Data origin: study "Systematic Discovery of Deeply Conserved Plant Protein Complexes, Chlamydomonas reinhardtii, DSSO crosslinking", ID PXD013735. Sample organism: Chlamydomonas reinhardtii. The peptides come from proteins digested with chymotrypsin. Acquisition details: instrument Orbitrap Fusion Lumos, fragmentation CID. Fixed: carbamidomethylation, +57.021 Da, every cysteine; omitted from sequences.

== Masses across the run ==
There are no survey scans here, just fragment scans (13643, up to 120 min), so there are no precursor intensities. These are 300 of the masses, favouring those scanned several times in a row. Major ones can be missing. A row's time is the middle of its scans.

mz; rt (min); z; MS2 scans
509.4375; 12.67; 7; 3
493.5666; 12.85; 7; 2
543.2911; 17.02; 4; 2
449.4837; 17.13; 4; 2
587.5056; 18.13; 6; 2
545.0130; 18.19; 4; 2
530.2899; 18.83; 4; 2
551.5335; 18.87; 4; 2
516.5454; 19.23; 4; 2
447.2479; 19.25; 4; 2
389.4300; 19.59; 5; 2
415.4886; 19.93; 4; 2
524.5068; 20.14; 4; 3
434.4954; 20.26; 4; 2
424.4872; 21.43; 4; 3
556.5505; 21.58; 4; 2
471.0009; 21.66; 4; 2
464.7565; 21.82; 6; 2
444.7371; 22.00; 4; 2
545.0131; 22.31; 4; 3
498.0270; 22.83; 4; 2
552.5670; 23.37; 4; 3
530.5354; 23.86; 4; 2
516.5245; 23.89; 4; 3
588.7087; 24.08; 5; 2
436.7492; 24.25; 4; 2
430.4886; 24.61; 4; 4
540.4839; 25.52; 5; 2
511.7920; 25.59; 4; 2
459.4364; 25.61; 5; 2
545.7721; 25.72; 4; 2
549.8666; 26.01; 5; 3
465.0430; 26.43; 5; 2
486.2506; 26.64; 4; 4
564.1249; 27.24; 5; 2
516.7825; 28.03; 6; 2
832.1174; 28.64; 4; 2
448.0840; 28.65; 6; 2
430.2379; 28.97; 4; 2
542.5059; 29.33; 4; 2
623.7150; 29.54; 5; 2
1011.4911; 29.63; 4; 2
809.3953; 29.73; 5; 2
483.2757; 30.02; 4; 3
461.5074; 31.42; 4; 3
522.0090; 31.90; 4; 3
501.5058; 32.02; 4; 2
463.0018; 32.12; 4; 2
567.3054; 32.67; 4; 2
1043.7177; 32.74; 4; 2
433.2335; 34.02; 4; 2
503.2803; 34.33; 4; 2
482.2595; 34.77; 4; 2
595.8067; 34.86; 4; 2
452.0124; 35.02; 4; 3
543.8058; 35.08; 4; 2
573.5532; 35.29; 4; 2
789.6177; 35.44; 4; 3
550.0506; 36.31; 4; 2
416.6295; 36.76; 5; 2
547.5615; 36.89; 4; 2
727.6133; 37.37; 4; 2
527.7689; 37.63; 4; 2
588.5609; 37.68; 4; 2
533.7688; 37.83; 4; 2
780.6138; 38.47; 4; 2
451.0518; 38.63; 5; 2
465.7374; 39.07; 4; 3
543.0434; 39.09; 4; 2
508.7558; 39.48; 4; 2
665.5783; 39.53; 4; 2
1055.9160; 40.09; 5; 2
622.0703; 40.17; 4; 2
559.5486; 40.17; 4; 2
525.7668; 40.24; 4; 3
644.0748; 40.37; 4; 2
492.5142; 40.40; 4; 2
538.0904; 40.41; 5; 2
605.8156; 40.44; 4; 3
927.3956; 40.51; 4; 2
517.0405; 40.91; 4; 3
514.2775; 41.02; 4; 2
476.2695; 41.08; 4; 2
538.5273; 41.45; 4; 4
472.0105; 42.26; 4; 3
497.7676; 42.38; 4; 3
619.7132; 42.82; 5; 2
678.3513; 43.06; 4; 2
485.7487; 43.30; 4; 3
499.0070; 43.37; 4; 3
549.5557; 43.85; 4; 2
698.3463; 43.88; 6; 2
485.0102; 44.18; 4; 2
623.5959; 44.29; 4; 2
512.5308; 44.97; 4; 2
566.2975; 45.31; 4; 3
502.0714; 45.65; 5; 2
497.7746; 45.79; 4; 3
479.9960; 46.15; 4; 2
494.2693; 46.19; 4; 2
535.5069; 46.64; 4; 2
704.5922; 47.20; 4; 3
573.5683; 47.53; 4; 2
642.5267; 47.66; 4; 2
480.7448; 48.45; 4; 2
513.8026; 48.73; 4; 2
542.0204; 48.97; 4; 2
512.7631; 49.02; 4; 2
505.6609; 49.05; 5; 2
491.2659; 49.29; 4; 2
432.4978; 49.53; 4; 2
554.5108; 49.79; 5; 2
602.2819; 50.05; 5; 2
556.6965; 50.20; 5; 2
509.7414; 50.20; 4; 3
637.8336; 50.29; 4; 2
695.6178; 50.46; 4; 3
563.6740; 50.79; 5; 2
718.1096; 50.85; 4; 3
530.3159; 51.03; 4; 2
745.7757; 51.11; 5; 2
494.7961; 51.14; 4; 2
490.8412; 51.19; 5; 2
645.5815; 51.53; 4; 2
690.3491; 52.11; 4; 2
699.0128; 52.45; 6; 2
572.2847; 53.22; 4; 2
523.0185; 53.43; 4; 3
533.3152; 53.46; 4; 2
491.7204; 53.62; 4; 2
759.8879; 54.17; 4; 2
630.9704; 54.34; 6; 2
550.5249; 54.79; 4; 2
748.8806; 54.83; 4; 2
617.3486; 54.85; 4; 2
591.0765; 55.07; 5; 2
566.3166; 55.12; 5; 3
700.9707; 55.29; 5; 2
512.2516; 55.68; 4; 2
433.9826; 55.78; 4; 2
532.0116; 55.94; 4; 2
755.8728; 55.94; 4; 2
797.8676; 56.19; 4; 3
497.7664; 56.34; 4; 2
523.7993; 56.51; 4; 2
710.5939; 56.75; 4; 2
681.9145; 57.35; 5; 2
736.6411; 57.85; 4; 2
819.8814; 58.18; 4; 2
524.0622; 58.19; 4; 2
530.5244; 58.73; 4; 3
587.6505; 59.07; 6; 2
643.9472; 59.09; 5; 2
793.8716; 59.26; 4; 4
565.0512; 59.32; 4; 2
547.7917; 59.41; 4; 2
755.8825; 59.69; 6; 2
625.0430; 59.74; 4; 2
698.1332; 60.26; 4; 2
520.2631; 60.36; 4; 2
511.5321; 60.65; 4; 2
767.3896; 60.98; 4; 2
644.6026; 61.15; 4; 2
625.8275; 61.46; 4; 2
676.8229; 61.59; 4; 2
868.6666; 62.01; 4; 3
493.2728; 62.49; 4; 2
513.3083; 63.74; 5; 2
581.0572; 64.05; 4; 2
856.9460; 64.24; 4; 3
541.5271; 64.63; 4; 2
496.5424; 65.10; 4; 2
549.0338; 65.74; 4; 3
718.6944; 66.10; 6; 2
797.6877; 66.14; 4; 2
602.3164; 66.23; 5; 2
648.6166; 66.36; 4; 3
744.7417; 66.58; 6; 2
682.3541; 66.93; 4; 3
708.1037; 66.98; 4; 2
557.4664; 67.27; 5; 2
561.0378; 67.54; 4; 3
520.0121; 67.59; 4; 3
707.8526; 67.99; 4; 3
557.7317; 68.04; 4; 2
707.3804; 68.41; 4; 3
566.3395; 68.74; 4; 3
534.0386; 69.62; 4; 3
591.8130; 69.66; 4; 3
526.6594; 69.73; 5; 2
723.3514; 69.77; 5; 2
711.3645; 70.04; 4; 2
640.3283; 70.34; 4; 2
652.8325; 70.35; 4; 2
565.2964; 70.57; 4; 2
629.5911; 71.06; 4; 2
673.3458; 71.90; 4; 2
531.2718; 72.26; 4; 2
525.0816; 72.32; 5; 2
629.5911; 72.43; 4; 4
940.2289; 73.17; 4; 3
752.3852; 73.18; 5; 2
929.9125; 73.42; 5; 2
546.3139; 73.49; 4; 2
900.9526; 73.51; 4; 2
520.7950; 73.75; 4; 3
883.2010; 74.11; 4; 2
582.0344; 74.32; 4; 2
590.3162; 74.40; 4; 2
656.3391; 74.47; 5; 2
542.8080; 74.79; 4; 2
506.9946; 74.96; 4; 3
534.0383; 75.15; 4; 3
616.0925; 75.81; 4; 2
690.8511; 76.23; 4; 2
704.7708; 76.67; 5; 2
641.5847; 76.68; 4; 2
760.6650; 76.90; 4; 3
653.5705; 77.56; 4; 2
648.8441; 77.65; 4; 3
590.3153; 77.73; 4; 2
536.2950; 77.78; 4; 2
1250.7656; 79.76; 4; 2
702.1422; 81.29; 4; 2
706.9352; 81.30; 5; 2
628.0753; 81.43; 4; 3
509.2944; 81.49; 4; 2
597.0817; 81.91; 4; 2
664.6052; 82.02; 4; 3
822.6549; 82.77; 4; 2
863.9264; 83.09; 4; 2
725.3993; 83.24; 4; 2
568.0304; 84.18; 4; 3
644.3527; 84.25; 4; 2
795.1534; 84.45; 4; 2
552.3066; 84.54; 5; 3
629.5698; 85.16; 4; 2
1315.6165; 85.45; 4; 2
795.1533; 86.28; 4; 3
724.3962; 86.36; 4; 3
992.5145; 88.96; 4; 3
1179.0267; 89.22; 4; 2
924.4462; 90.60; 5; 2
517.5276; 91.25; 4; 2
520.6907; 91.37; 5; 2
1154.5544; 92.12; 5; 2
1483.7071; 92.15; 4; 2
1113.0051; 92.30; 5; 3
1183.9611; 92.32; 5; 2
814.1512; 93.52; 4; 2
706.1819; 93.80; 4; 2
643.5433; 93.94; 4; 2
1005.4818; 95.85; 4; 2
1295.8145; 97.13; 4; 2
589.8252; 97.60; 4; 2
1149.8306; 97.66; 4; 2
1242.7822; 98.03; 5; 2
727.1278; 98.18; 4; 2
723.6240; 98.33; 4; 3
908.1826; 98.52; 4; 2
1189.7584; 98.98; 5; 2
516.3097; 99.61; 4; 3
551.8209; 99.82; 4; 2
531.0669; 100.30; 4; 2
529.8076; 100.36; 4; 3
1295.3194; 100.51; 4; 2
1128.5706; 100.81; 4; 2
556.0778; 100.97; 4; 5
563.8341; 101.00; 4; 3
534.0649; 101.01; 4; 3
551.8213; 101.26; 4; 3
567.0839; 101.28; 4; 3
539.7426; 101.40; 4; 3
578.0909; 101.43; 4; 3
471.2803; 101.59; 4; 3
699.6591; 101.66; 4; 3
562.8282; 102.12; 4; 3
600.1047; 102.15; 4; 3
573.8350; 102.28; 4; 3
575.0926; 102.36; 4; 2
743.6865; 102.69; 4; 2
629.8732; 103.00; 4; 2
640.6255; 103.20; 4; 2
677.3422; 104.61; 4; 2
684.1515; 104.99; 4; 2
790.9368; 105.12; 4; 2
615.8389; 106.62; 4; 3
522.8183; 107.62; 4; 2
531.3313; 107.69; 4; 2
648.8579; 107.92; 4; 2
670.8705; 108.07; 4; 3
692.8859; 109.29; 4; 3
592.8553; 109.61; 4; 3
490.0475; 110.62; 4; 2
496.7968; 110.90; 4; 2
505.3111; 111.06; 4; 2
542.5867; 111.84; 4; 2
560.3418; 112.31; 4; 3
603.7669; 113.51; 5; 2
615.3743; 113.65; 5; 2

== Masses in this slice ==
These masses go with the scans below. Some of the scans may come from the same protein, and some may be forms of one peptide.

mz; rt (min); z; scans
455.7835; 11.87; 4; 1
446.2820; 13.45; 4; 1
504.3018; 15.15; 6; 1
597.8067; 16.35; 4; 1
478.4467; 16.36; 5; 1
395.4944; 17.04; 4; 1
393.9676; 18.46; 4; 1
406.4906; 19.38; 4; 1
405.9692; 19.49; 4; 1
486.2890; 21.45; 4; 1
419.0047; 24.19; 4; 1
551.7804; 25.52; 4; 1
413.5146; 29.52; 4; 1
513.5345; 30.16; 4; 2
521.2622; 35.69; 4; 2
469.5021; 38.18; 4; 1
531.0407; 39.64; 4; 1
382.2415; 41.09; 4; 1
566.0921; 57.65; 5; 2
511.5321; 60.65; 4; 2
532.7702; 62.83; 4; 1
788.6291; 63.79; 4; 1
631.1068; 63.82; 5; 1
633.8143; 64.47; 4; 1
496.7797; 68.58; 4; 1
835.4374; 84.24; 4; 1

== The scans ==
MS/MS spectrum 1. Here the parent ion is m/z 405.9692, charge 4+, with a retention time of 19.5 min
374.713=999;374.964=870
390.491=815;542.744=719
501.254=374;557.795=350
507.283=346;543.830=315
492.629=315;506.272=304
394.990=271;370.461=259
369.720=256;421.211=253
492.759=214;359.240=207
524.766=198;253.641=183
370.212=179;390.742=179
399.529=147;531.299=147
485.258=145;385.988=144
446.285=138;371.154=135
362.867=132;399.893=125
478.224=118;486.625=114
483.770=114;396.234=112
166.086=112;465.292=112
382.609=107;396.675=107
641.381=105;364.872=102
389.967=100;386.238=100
Fragment ions: b9(2+) at 501.25 | b10(2+) at 557.80 | y4 at 506.27 | b11(3+) at 421.21 | y3 at 359.24 | y4(2+) at 253.64 | y9(2+) at 531.30
Top candidate: KETEAQRTGIM[+15.9949]ARL selected as M+1
Match confidence: 0.75

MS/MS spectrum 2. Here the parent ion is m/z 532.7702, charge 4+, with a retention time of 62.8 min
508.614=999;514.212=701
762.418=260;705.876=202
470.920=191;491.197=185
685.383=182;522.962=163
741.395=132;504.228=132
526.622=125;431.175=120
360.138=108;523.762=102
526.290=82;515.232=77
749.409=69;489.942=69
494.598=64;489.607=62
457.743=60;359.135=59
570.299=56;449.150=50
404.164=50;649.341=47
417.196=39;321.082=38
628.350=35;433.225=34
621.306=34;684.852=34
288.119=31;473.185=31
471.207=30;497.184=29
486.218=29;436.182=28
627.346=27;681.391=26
Fragment ions: none made
Top candidate: no reliable match

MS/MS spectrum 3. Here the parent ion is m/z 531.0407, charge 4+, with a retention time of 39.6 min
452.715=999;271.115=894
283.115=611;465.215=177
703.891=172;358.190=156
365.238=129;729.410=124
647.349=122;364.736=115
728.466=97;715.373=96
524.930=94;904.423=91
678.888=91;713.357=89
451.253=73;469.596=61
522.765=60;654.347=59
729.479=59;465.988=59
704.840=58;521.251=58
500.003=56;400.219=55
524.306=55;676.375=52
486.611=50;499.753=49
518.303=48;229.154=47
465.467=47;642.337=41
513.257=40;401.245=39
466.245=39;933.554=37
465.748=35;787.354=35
Fragment ions: b14(2+) at 703.89 | y6(2+) at 358.19 | b13(2+) at 647.35 | y6 at 715.37 | y12(3+) at 451.25 | b14(3+) at 469.60 | y12(2+) at 676.38
Top candidate: VKAAGLDDPARAQLPDNRTL
Match confidence: 0.60

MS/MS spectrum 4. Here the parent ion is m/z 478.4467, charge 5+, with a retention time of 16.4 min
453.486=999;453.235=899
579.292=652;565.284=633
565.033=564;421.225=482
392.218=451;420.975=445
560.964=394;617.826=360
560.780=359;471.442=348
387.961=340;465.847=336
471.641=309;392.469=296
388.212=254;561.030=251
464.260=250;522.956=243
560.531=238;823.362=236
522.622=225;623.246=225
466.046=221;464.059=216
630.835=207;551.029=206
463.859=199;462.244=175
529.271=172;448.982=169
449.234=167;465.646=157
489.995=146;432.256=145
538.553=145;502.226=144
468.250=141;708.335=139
Fragment ions: y5 at 579.29 | b14(3+) at 560.96 | prec-CH4SO(5+) 13C at 465.85 | b7(2+) at 464.26 | b13(3+) 13C at 522.96 | y7 at 823.36 | b13(3+) at 522.62 | prec-CH4SO(5+) 13C2 at 466.05 | prec-CH4SO(5+) at 465.65 | y4 at 432.26 | b4 at 502.23 | y6 at 708.34
Top candidate: RTDEIRRSKPTPQDEM[+15.9949]RSGL
Match confidence: 0.90

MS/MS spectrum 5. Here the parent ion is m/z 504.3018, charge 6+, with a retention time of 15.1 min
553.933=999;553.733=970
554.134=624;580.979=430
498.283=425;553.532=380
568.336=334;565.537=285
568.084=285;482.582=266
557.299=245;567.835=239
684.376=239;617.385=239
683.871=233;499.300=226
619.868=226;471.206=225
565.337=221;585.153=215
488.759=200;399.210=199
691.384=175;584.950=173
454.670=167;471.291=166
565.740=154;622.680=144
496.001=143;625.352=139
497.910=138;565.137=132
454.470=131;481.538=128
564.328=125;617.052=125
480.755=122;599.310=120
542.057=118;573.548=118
Fragment ions: y4 at 471.29
Top candidate: TGVPKKAAPPKKGAAAAAPAAKAAEPAKPKVQ
Match confidence: 0.45
Alternatives: VVSDRIKQRRRREARLRAKLERASA 0.10
More than one sequence is compatible with the scan.

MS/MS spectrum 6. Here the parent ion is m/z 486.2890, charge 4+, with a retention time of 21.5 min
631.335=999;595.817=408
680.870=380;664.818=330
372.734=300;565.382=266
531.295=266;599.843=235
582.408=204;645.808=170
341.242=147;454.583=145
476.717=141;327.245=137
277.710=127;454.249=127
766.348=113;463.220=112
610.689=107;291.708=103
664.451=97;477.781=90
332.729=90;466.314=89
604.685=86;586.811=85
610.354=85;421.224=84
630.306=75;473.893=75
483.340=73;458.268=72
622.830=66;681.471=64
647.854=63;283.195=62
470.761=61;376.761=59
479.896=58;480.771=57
Fragment ions: y11(2+) at 631.34 | y10(2+) at 595.82 | y12(2+) at 680.87 | y6(2+) at 372.73 | b5-NH3 at 565.38 | y9(2+) at 531.30 | b11(2+) at 599.84 | b5 at 582.41 | b6(2+) at 341.24 | y12(3+) 13C at 454.58 | y12(3+) at 454.25 | b5(2+) at 291.71 | b6-NH3 at 664.45 | b6-NH3(2+) at 332.73 | b4-NH3 at 466.31 | y10-H2O(2+) at 586.81 | y11(3+) at 421.22 | b4 at 483.34 | b6 at 681.47 | b5-NH3(2+) at 283.20 | b7(2+) at 376.76 | y8(2+) at 480.77
Top candidate: KRVVVVAETSEVKQEKL
Match confidence: 0.90

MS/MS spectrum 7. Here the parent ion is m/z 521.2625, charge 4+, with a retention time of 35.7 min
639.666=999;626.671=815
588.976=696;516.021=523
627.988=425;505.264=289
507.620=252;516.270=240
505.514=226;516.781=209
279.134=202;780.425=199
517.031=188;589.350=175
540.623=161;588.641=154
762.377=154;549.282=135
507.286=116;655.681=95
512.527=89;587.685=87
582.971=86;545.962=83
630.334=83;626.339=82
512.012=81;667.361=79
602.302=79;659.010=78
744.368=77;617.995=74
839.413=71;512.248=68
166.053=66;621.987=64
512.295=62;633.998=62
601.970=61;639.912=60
Fragment ions: b17(3+) at 639.67 | y16(3+) at 627.99 | prec-CH4SO(4+) at 505.26 | prec-CH4SO(4+) 13C at 505.51 | y2 at 279.13 | y14(3+) at 540.62 | b14(3+) at 549.28 | b16(3+) 13C at 602.30 | y1 at 166.05 | b16(3+) at 601.97
Top candidate: AEFDARLKETEAQRTGIM[+15.9949]
Match confidence: 0.60

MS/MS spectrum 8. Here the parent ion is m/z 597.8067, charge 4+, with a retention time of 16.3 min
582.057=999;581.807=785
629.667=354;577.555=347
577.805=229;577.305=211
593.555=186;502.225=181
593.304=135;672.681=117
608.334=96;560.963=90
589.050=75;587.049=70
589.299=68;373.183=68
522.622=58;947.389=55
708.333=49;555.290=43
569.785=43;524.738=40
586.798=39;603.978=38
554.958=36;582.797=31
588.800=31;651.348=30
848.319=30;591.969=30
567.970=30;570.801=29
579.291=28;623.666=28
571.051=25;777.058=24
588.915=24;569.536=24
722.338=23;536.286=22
Same neutral mass as scan 4, at another charge and at about the same time. Shared peaks include that scan's b4, b13(3+), b14(3+), y5 and y6.
Fragment ions: prec-CH4SO(4+) 13C at 582.06 | prec-CH4SO(4+) at 581.81 | y16(3+) at 629.67 | prec-NH3(4+) at 593.56 | b4 at 502.23 | prec-H2O(4+) at 593.30 | y17(3+) at 672.68 | b14(3+) at 560.96 | b3 at 373.18 | b13(3+) at 522.62 | y6 at 708.33 | y9(2+) at 524.74 | b15(3+) at 603.98 | y15(3+) at 591.97 | y5 at 579.29
Top candidate: RTDEIRRSKPTPQDEM[+15.9949]RSGL
Match confidence: 0.90

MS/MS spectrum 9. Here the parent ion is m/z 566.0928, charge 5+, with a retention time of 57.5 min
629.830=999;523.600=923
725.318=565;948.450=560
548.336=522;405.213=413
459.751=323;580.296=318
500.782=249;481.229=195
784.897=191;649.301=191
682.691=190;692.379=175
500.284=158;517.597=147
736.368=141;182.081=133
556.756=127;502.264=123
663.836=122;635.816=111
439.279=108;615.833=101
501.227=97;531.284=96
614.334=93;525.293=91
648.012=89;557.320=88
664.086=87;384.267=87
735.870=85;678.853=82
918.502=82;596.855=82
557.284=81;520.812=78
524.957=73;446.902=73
Fragment ions: b11(2+) at 629.83 | y13(3+) at 523.60 | b10(2+) at 580.30 | y13(2+) at 784.90 | y12(2+) at 736.37 | y10(2+) at 614.33 | b13(2+) at 735.87 | y11(2+) at 678.85
Top candidate: GRFDREIDIGVPDETGRLEVM[+15.9949]RIH
Match confidence: 0.60

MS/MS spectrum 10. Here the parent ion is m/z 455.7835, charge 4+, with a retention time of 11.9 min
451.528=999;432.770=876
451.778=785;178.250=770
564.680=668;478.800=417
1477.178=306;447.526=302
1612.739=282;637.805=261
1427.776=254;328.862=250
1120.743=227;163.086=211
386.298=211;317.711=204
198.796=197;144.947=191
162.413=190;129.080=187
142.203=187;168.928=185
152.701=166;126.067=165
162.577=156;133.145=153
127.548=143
Fragment ions: prec-NH3(4+) at 451.53 | b8(2+) at 432.77 | prec-NH3(4+) 13C at 451.78 | y15(3+) at 564.68 | y8(2+) at 478.80
Top candidate: QPKAPKITQIKIERGL
Match confidence: 0.30

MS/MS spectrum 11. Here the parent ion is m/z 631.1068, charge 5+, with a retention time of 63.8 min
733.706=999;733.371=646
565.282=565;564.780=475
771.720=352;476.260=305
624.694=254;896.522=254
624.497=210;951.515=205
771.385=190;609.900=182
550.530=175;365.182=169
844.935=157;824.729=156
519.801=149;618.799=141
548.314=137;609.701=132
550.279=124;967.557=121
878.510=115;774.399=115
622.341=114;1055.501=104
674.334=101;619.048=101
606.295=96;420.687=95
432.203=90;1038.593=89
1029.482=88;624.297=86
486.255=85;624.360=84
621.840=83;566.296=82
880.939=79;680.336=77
Fragment ions: y20(3+) 13C at 733.71 | y20(3+) at 733.37 | y21(3+) 13C at 771.72 | y21(3+) at 771.39 | y22(3+) at 824.73 | y12(2+) at 674.33 | b7(2+) at 420.69 | b5 at 566.30 | b6 at 680.34
Top candidate: HIVDTNCNPGLADHFIPANDDARNSIKF
Match confidence: 0.60

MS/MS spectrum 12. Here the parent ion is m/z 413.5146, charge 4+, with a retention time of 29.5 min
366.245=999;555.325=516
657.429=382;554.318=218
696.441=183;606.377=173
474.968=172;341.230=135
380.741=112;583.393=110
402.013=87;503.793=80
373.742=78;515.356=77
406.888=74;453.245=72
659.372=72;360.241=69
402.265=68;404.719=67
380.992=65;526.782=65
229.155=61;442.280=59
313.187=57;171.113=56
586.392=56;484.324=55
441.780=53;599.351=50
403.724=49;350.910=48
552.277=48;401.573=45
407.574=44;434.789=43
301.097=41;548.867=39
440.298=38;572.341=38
Fragment ions: y10(3+) at 366.25 | b5 at 555.33 | y11(2+) at 606.38 | b13(3+) at 474.97 | b3 at 341.23 | y5 at 583.39 | y2 at 229.16 | int SVVR at 442.28 | y4 at 484.32 | b8(2+) at 441.78 | y10(2+) at 548.87 | b4 at 440.30
Top candidate: RALVDAKKSVVRVPL
Match confidence: 0.99

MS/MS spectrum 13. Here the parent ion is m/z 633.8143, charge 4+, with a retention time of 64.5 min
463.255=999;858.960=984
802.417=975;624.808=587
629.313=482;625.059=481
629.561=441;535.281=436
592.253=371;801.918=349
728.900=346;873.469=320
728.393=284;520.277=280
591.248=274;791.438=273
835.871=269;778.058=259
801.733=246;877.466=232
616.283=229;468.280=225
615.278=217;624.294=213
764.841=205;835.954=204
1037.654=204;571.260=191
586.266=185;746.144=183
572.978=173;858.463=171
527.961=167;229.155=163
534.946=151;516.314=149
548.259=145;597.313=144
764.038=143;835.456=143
Fragment ions: prec-H2O(4+) at 629.31 | prec-NH3(4+) at 629.56 | y7 at 873.47 | y20(3+) at 801.73 | b13-H2O(2+) at 764.84 | y4 at 516.31 | y19(3+) at 764.04
Top candidate: ELSKLNDHDNQDHIDELVERL
Match confidence: 0.60

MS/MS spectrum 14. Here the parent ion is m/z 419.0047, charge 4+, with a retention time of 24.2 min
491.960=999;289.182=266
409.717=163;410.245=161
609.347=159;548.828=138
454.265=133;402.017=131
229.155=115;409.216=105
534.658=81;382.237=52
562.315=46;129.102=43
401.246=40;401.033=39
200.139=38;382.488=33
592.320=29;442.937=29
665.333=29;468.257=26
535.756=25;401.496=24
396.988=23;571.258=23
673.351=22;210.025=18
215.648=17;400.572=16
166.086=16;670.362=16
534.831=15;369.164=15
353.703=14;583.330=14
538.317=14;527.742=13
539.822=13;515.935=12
Fragment ions: y13(3+) at 491.96 | y4(2+) at 289.18 | b11(2+) at 548.83 | y12(3+) at 454.27 | y14(3+) at 534.66 | y14(4+) at 401.25 | b2 at 200.14 | y8(2+) at 468.26 | y14(4+) 13C at 401.50 | y1 at 166.09 | y5(2+) at 353.70 | b11-H2O(2+) at 539.82
Top candidate: AKIVRGIATGEVRRF
Match confidence: 0.99

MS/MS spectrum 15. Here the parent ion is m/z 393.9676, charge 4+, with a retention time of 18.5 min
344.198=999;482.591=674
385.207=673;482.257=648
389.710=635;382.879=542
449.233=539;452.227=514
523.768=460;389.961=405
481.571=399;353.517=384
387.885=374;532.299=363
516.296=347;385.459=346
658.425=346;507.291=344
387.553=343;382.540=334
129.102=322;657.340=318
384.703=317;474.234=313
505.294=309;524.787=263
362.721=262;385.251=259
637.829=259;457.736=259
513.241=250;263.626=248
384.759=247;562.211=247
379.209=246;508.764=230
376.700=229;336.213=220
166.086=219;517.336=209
Fragment ions: y5(2+) at 344.20 | y13(3+) 13C at 482.59 | y13(3+) at 482.26 | prec-NH3(4+) at 389.71 | y12(3+) at 449.23 | prec-NH3(4+) 13C at 389.96 | y10(3+) at 382.54 | y11(2+) at 637.83 | b5-NH3(2+) at 263.63
Top candidate: KVAEDSAKGLVHRY
Match confidence: 0.35

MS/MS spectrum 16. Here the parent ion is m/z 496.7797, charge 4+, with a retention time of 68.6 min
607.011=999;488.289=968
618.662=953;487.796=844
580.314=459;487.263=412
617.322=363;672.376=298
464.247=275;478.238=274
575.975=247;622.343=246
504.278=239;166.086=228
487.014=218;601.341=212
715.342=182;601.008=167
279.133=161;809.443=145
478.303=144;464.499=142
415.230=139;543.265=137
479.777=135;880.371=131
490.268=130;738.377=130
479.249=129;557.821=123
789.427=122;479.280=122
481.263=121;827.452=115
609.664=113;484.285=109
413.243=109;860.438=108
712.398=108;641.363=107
Fragment ions: b17(3+) at 607.01 | y9(2+) at 580.31 | y11(2+) at 672.38 | y1 at 166.09 | b9(2+) at 413.24 | b8 at 712.40 | b7 at 641.36
Top candidate: DGLKAGVALPRQRLLDDF
Match confidence: 0.60

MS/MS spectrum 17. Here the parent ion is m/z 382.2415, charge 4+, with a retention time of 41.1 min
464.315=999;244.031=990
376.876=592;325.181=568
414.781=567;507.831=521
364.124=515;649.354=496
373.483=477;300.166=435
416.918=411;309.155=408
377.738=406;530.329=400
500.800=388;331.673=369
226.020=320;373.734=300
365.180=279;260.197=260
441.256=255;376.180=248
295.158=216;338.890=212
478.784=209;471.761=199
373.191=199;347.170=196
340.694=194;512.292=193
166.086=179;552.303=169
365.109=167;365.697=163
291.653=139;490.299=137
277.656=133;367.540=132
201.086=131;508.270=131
Fragment ions: y8(2+) at 464.32 | y7(2+) at 414.78 | y9(2+) at 507.83 | b6(2+) at 300.17 | prec-H2O(4+) at 377.74 | y2 at 260.20 | b4 at 441.26 | y9(3+) at 338.89 | b7-H2O(2+) at 340.69 | b5 at 512.29 | b6-NH3(2+) at 291.65
Top candidate: RIGNASVIKIVDIK
Match confidence: 0.80

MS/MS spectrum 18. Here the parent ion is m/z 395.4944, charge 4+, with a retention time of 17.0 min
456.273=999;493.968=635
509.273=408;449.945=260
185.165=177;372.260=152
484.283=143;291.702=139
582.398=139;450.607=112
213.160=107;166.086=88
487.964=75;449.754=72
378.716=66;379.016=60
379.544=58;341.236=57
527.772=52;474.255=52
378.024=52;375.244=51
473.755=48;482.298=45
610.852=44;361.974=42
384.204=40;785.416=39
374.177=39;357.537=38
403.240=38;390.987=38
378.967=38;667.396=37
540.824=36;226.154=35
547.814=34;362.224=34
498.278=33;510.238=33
Fragment ions: y12(3+) at 456.27 | y13(3+) at 493.97 | a2 at 185.17 | y3 at 372.26 | y5(2+) at 291.70 | y5 at 582.40 | b2 at 213.16 | b8(2+) at 449.75 | y6(2+) at 341.24 | y10(3+) at 375.24 | b11(3+) at 403.24 | int PK at 226.15 | b10(2+) at 547.81
Top candidate: VLNEKGEKVPLPKK
Match confidence: 0.99

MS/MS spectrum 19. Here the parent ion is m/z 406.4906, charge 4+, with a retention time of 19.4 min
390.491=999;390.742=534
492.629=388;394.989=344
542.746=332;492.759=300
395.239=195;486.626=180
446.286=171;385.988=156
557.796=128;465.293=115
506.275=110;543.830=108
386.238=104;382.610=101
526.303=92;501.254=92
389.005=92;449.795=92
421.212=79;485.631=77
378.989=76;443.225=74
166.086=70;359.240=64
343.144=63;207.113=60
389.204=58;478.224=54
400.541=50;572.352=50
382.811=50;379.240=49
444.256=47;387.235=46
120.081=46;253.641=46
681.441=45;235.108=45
Fragment ions: prec-CH4SO(4+) at 390.49 | prec-CH4SO(4+) 13C at 390.74 | b14(3+) at 486.63 | y10(2+) at 526.30 | b8(2+) at 449.80 | y1 at 166.09 | b5 at 572.35 | b4 at 444.26 | imm(F) at 120.08
Top candidate: SRVTKVVKGGKLM[+15.9949]GF
Match confidence: 0.90

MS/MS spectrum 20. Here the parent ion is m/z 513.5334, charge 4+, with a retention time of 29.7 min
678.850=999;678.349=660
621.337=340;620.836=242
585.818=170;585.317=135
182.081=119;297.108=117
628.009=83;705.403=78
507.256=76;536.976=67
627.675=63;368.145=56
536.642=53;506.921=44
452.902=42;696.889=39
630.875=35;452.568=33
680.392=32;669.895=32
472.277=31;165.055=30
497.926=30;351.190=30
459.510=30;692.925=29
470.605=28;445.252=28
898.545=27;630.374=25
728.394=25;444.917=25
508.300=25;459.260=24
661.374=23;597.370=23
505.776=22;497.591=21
Fragment ions: y17(3+) 13C at 628.01 | y14(3+) 13C at 536.98 | y17(3+) at 627.68 | y14(3+) at 536.64 | y6(2+) at 351.19
Top candidate: VATGDVKLRQPGQPGPRQF
Match confidence: 0.60

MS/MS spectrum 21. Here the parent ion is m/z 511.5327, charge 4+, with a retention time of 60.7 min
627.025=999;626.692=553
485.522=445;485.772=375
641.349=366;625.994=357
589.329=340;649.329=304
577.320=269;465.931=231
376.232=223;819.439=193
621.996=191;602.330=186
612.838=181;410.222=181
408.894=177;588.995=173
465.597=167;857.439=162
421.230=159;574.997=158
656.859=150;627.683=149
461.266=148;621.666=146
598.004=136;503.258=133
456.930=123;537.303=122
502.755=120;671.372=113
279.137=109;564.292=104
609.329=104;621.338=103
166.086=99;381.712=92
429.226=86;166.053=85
Fragment ions: b17(3+) 13C at 627.03 | b17(3+) at 626.69 | b12(2+) at 641.35 | b16(3+) 13C at 589.33 | y5 at 649.33 | b10(2+) at 577.32 | b13(3+) 13C at 465.93 | y7 at 819.44 | b11(2+) at 612.84 | y7(2+) at 410.22 | b11(3+) at 408.89 | b16(3+) at 589.00 | b13(3+) at 465.60 | y2 at 279.14 | y6(2+) at 381.71 | y1 at 166.05
Top candidate: RGEQVDKINLAGIDRVIM[+15.9949]
Match confidence: 0.90

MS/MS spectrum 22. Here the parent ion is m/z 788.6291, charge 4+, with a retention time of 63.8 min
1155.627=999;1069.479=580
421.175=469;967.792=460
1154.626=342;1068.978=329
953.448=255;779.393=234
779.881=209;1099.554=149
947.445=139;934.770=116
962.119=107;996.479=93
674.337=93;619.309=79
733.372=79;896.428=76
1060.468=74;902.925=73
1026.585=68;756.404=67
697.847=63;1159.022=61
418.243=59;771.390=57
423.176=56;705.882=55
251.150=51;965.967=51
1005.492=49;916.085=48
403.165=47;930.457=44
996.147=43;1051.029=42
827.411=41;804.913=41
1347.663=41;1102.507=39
Fragment ions: y26(3+) at 967.79 | b26(3+) at 953.45 | y20(2+) at 1099.55 | y25(3+) at 934.77 | b27(3+) 13C at 996.48 | y12(2+) at 674.34 | y20(3+) at 733.37 | y24(3+) at 896.43 | b16(2+) at 902.93 | b21(2+) at 1159.02 | y7(2+) at 418.24 | y21(3+) at 771.39 | b2 at 251.15 | y17(2+) at 965.97 | y27(3+) at 1005.49 | y16(2+) at 930.46 | b27(3+) at 996.15 | y19(2+) at 1051.03 | y12 at 1347.66
Top candidate: HIVDTNCNPGLADHFIPANDDARNSIKF
Match confidence: 0.90

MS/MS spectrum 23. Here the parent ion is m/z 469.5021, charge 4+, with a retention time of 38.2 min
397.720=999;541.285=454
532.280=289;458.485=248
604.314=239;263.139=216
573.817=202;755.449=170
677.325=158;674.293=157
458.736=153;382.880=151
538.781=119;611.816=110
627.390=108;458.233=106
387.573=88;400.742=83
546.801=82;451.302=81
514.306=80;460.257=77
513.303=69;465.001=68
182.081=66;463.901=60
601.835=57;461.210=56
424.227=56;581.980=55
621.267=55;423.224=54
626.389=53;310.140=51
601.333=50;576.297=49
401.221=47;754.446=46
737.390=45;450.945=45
Fragment ions: y6(2+) at 397.72 | b10(2+) at 541.29 | b10-H2O(2+) at 532.28 | b5(2+) at 263.14 | y10(2+) at 611.82 | prec-H2O(4+) at 465.00 | y9(2+) at 576.30
Top candidate: EARAPKAIEDAKRCLF
Match confidence: 0.90

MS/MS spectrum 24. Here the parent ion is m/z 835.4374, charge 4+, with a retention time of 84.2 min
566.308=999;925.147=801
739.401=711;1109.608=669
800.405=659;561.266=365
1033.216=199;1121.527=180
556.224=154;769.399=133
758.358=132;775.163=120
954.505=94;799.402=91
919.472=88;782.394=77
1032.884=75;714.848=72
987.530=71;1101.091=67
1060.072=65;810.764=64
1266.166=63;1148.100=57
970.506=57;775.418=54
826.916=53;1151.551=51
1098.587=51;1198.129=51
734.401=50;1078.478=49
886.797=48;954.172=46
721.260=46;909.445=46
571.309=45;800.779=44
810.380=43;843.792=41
Fragment ions: y4 at 566.31 | b24(3+) at 925.15 | b19(2+) at 1109.61 | y9(2+) at 561.27 | y26(3+) 13C at 1033.22 | y9 at 1121.53 | int PDVED at 556.22 | y24(3+) 13C at 954.51 | y13(2+) at 782.39 | y26(3+) at 1032.88 | b19-NH3(2+) at 1101.09 | b18(2+) at 1060.07 | b21(3+) at 810.76 | b23(3+) at 886.80 | y24(3+) at 954.17 | y7 at 909.45 | y6 at 810.38 | b22(3+) at 843.79
Top candidate: NQHVIIETNRATERLFPVVPDVEDPRFF
Match confidence: 0.90

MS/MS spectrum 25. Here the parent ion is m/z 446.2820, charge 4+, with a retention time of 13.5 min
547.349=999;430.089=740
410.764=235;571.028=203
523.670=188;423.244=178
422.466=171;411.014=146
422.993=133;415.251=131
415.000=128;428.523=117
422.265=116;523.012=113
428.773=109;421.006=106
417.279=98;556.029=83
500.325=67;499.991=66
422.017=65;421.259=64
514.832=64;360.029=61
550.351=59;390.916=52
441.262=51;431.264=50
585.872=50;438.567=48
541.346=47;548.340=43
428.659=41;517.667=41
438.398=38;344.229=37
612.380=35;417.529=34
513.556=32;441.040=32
Fragment ions: y18(3+) at 547.35 | y18(4+) at 410.76 | y19(3+) at 571.03 | y17(3+) at 523.67 | y18(4+) 13C at 411.01 | y19(4+) at 428.52 | y19(4+) 13C at 428.77 | y16(3+) 13C at 500.33 | y16(3+) at 499.99 | y11(2+) at 514.83 | y12(2+) at 550.35 | y13(3+) at 390.92 | y5 at 431.26 | y13(2+) at 585.87 | b18(3+) at 541.35 | b13(2+) at 548.34 | b17(3+) at 517.67 | y7(2+) at 344.23 | b7 at 612.38
Top candidate: AAAAAKKAAAAAKKKAKAAA
Match confidence: 0.99

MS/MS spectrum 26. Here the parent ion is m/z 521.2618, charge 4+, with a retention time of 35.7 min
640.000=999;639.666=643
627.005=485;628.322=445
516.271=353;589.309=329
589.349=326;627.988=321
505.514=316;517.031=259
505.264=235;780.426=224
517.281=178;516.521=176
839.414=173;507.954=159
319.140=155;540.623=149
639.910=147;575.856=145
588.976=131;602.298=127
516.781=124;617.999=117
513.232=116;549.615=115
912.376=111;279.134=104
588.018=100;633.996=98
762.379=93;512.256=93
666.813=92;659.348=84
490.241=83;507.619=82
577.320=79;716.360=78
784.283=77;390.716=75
Fragment ions: none made
Top candidate: no confident match

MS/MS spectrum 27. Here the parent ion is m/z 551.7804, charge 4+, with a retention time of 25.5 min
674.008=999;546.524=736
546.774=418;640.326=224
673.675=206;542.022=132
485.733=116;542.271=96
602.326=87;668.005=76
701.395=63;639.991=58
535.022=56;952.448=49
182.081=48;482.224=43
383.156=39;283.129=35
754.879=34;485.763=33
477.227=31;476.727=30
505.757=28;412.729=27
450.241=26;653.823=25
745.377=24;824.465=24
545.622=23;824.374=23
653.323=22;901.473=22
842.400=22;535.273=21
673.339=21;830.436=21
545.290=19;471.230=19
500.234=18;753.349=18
Fragment ions: b12 at 952.45 | b10 at 824.37 | b9 at 753.35
Top candidate: AQAPAGDAAAAGPVAATTSRPQQP
Match confidence: 0.55

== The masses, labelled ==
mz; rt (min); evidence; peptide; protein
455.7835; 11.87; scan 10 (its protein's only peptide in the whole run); QPKAPKITQIKIERGL (only a guess); rps3, if the peptide is right (rests on one peptide)
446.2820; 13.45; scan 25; AAAAAKKAAAAAKKKAKAAA; Uncharacterized protein (A8ITK6)
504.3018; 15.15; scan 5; TGVPKKAAPPKKGAAAAAPAAKAAEPAKPKVQ (only a guess); Uncharacterized protein (A0A2K3D8I4), if the peptide is right
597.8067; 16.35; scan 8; RTDEIRRSKPTPQDEM[+15.9949]RSGL; Ppc1
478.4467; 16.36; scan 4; RTDEIRRSKPTPQDEM[+15.9949]RSGL; Ppc1
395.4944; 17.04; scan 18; VLNEKGEKVPLPKK; ATP2
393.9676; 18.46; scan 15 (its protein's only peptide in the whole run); KVAEDSAKGLVHRY (only a guess); Large ribosomal subunit protein uL4c (Q84U22), if the peptide is right (rests on one peptide)
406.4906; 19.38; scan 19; SRVTKVVKGGKLM[+15.9949]GF; Uncharacterized protein (A8J8M5)
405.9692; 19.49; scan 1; KETEAQRTGIM[+15.9949]ARL selected as M+1 (uncertain); Uncharacterized protein (A0A2K3D8I4), if the peptide is right
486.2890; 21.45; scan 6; KRVVVVAETSEVKQEKL; Uncharacterized protein (A8ITK6)
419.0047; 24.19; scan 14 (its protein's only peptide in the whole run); AKIVRGIATGEVRRF; Uncharacterized protein (A0A2K3D2Y6) (rests on one peptide)
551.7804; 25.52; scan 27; AQAPAGDAAAAGPVAATTSRPQQP (uncertain); -
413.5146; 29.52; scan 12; RALVDAKKSVVRVPL; Uncharacterized protein (A8J8M5)
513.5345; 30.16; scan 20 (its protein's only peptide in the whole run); VATGDVKLRQPGQPGPRQF (uncertain); Uncharacterized protein (A8IFN3), if the peptide is right (rests on one peptide)
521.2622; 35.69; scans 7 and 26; AEFDARLKETEAQRTGIM[+15.9949] (uncertain); Uncharacterized protein (A0A2K3D8I4), if the peptide is right
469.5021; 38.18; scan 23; EARAPKAIEDAKRCLF; Ribosome production factor 2 homolog (A8IWU0)
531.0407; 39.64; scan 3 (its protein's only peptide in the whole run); VKAAGLDDPARAQLPDNRTL (uncertain); SUI1 domain-containing protein (A0A2K3DRC6), if the peptide is right (rests on one peptide)
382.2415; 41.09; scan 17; RIGNASVIKIVDIK (uncertain); Pyruvate kinase (A8IVR6), if the peptide is right
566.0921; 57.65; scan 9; GRFDREIDIGVPDETGRLEVM[+15.9949]RIH (uncertain); Uncharacterized protein (A8HW56), if the peptide is right
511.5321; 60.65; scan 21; RGEQVDKINLAGIDRVIM[+15.9949]; Ribosome production factor 2 homolog (A8IWU0)
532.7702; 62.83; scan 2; not assigned; -
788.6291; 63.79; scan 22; HIVDTNCNPGLADHFIPANDDARNSIKF; rps2
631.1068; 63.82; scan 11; HIVDTNCNPGLADHFIPANDDARNSIKF (uncertain); rps2, if the peptide is right
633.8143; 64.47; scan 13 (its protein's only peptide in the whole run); ELSKLNDHDNQDHIDELVERL (uncertain); Uncharacterized protein (A0A2K3DAN2), if the peptide is right (rests on one peptide)
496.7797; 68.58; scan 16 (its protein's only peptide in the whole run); DGLKAGVALPRQRLLDDF (uncertain); Uncharacterized protein (A0A2K3D3S9), if the peptide is right (rests on one peptide)
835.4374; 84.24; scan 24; NQHVIIETNRATERLFPVVPDVEDPRFF; CRD1

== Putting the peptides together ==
- Scans 6 and 25: 2 peptides of Uncharacterized protein (CHLRE_07g340200v5, A8ITK6). These scans cover residues 297-333 of its 333 residues.
- Scans 12 and 19: 2 peptides of Uncharacterized protein (CHLRE_16g659950v5, A8J8M5). These scans cover residues 521-535 and 564-578 of its 673 residues.
- Scans 21 and 23: 2 peptides of Ribosome production factor 2 homolog (CHLRE_03g197000v5, A8IWU0). These scans cover residues 29-44 and 182-199 of its 330 residues.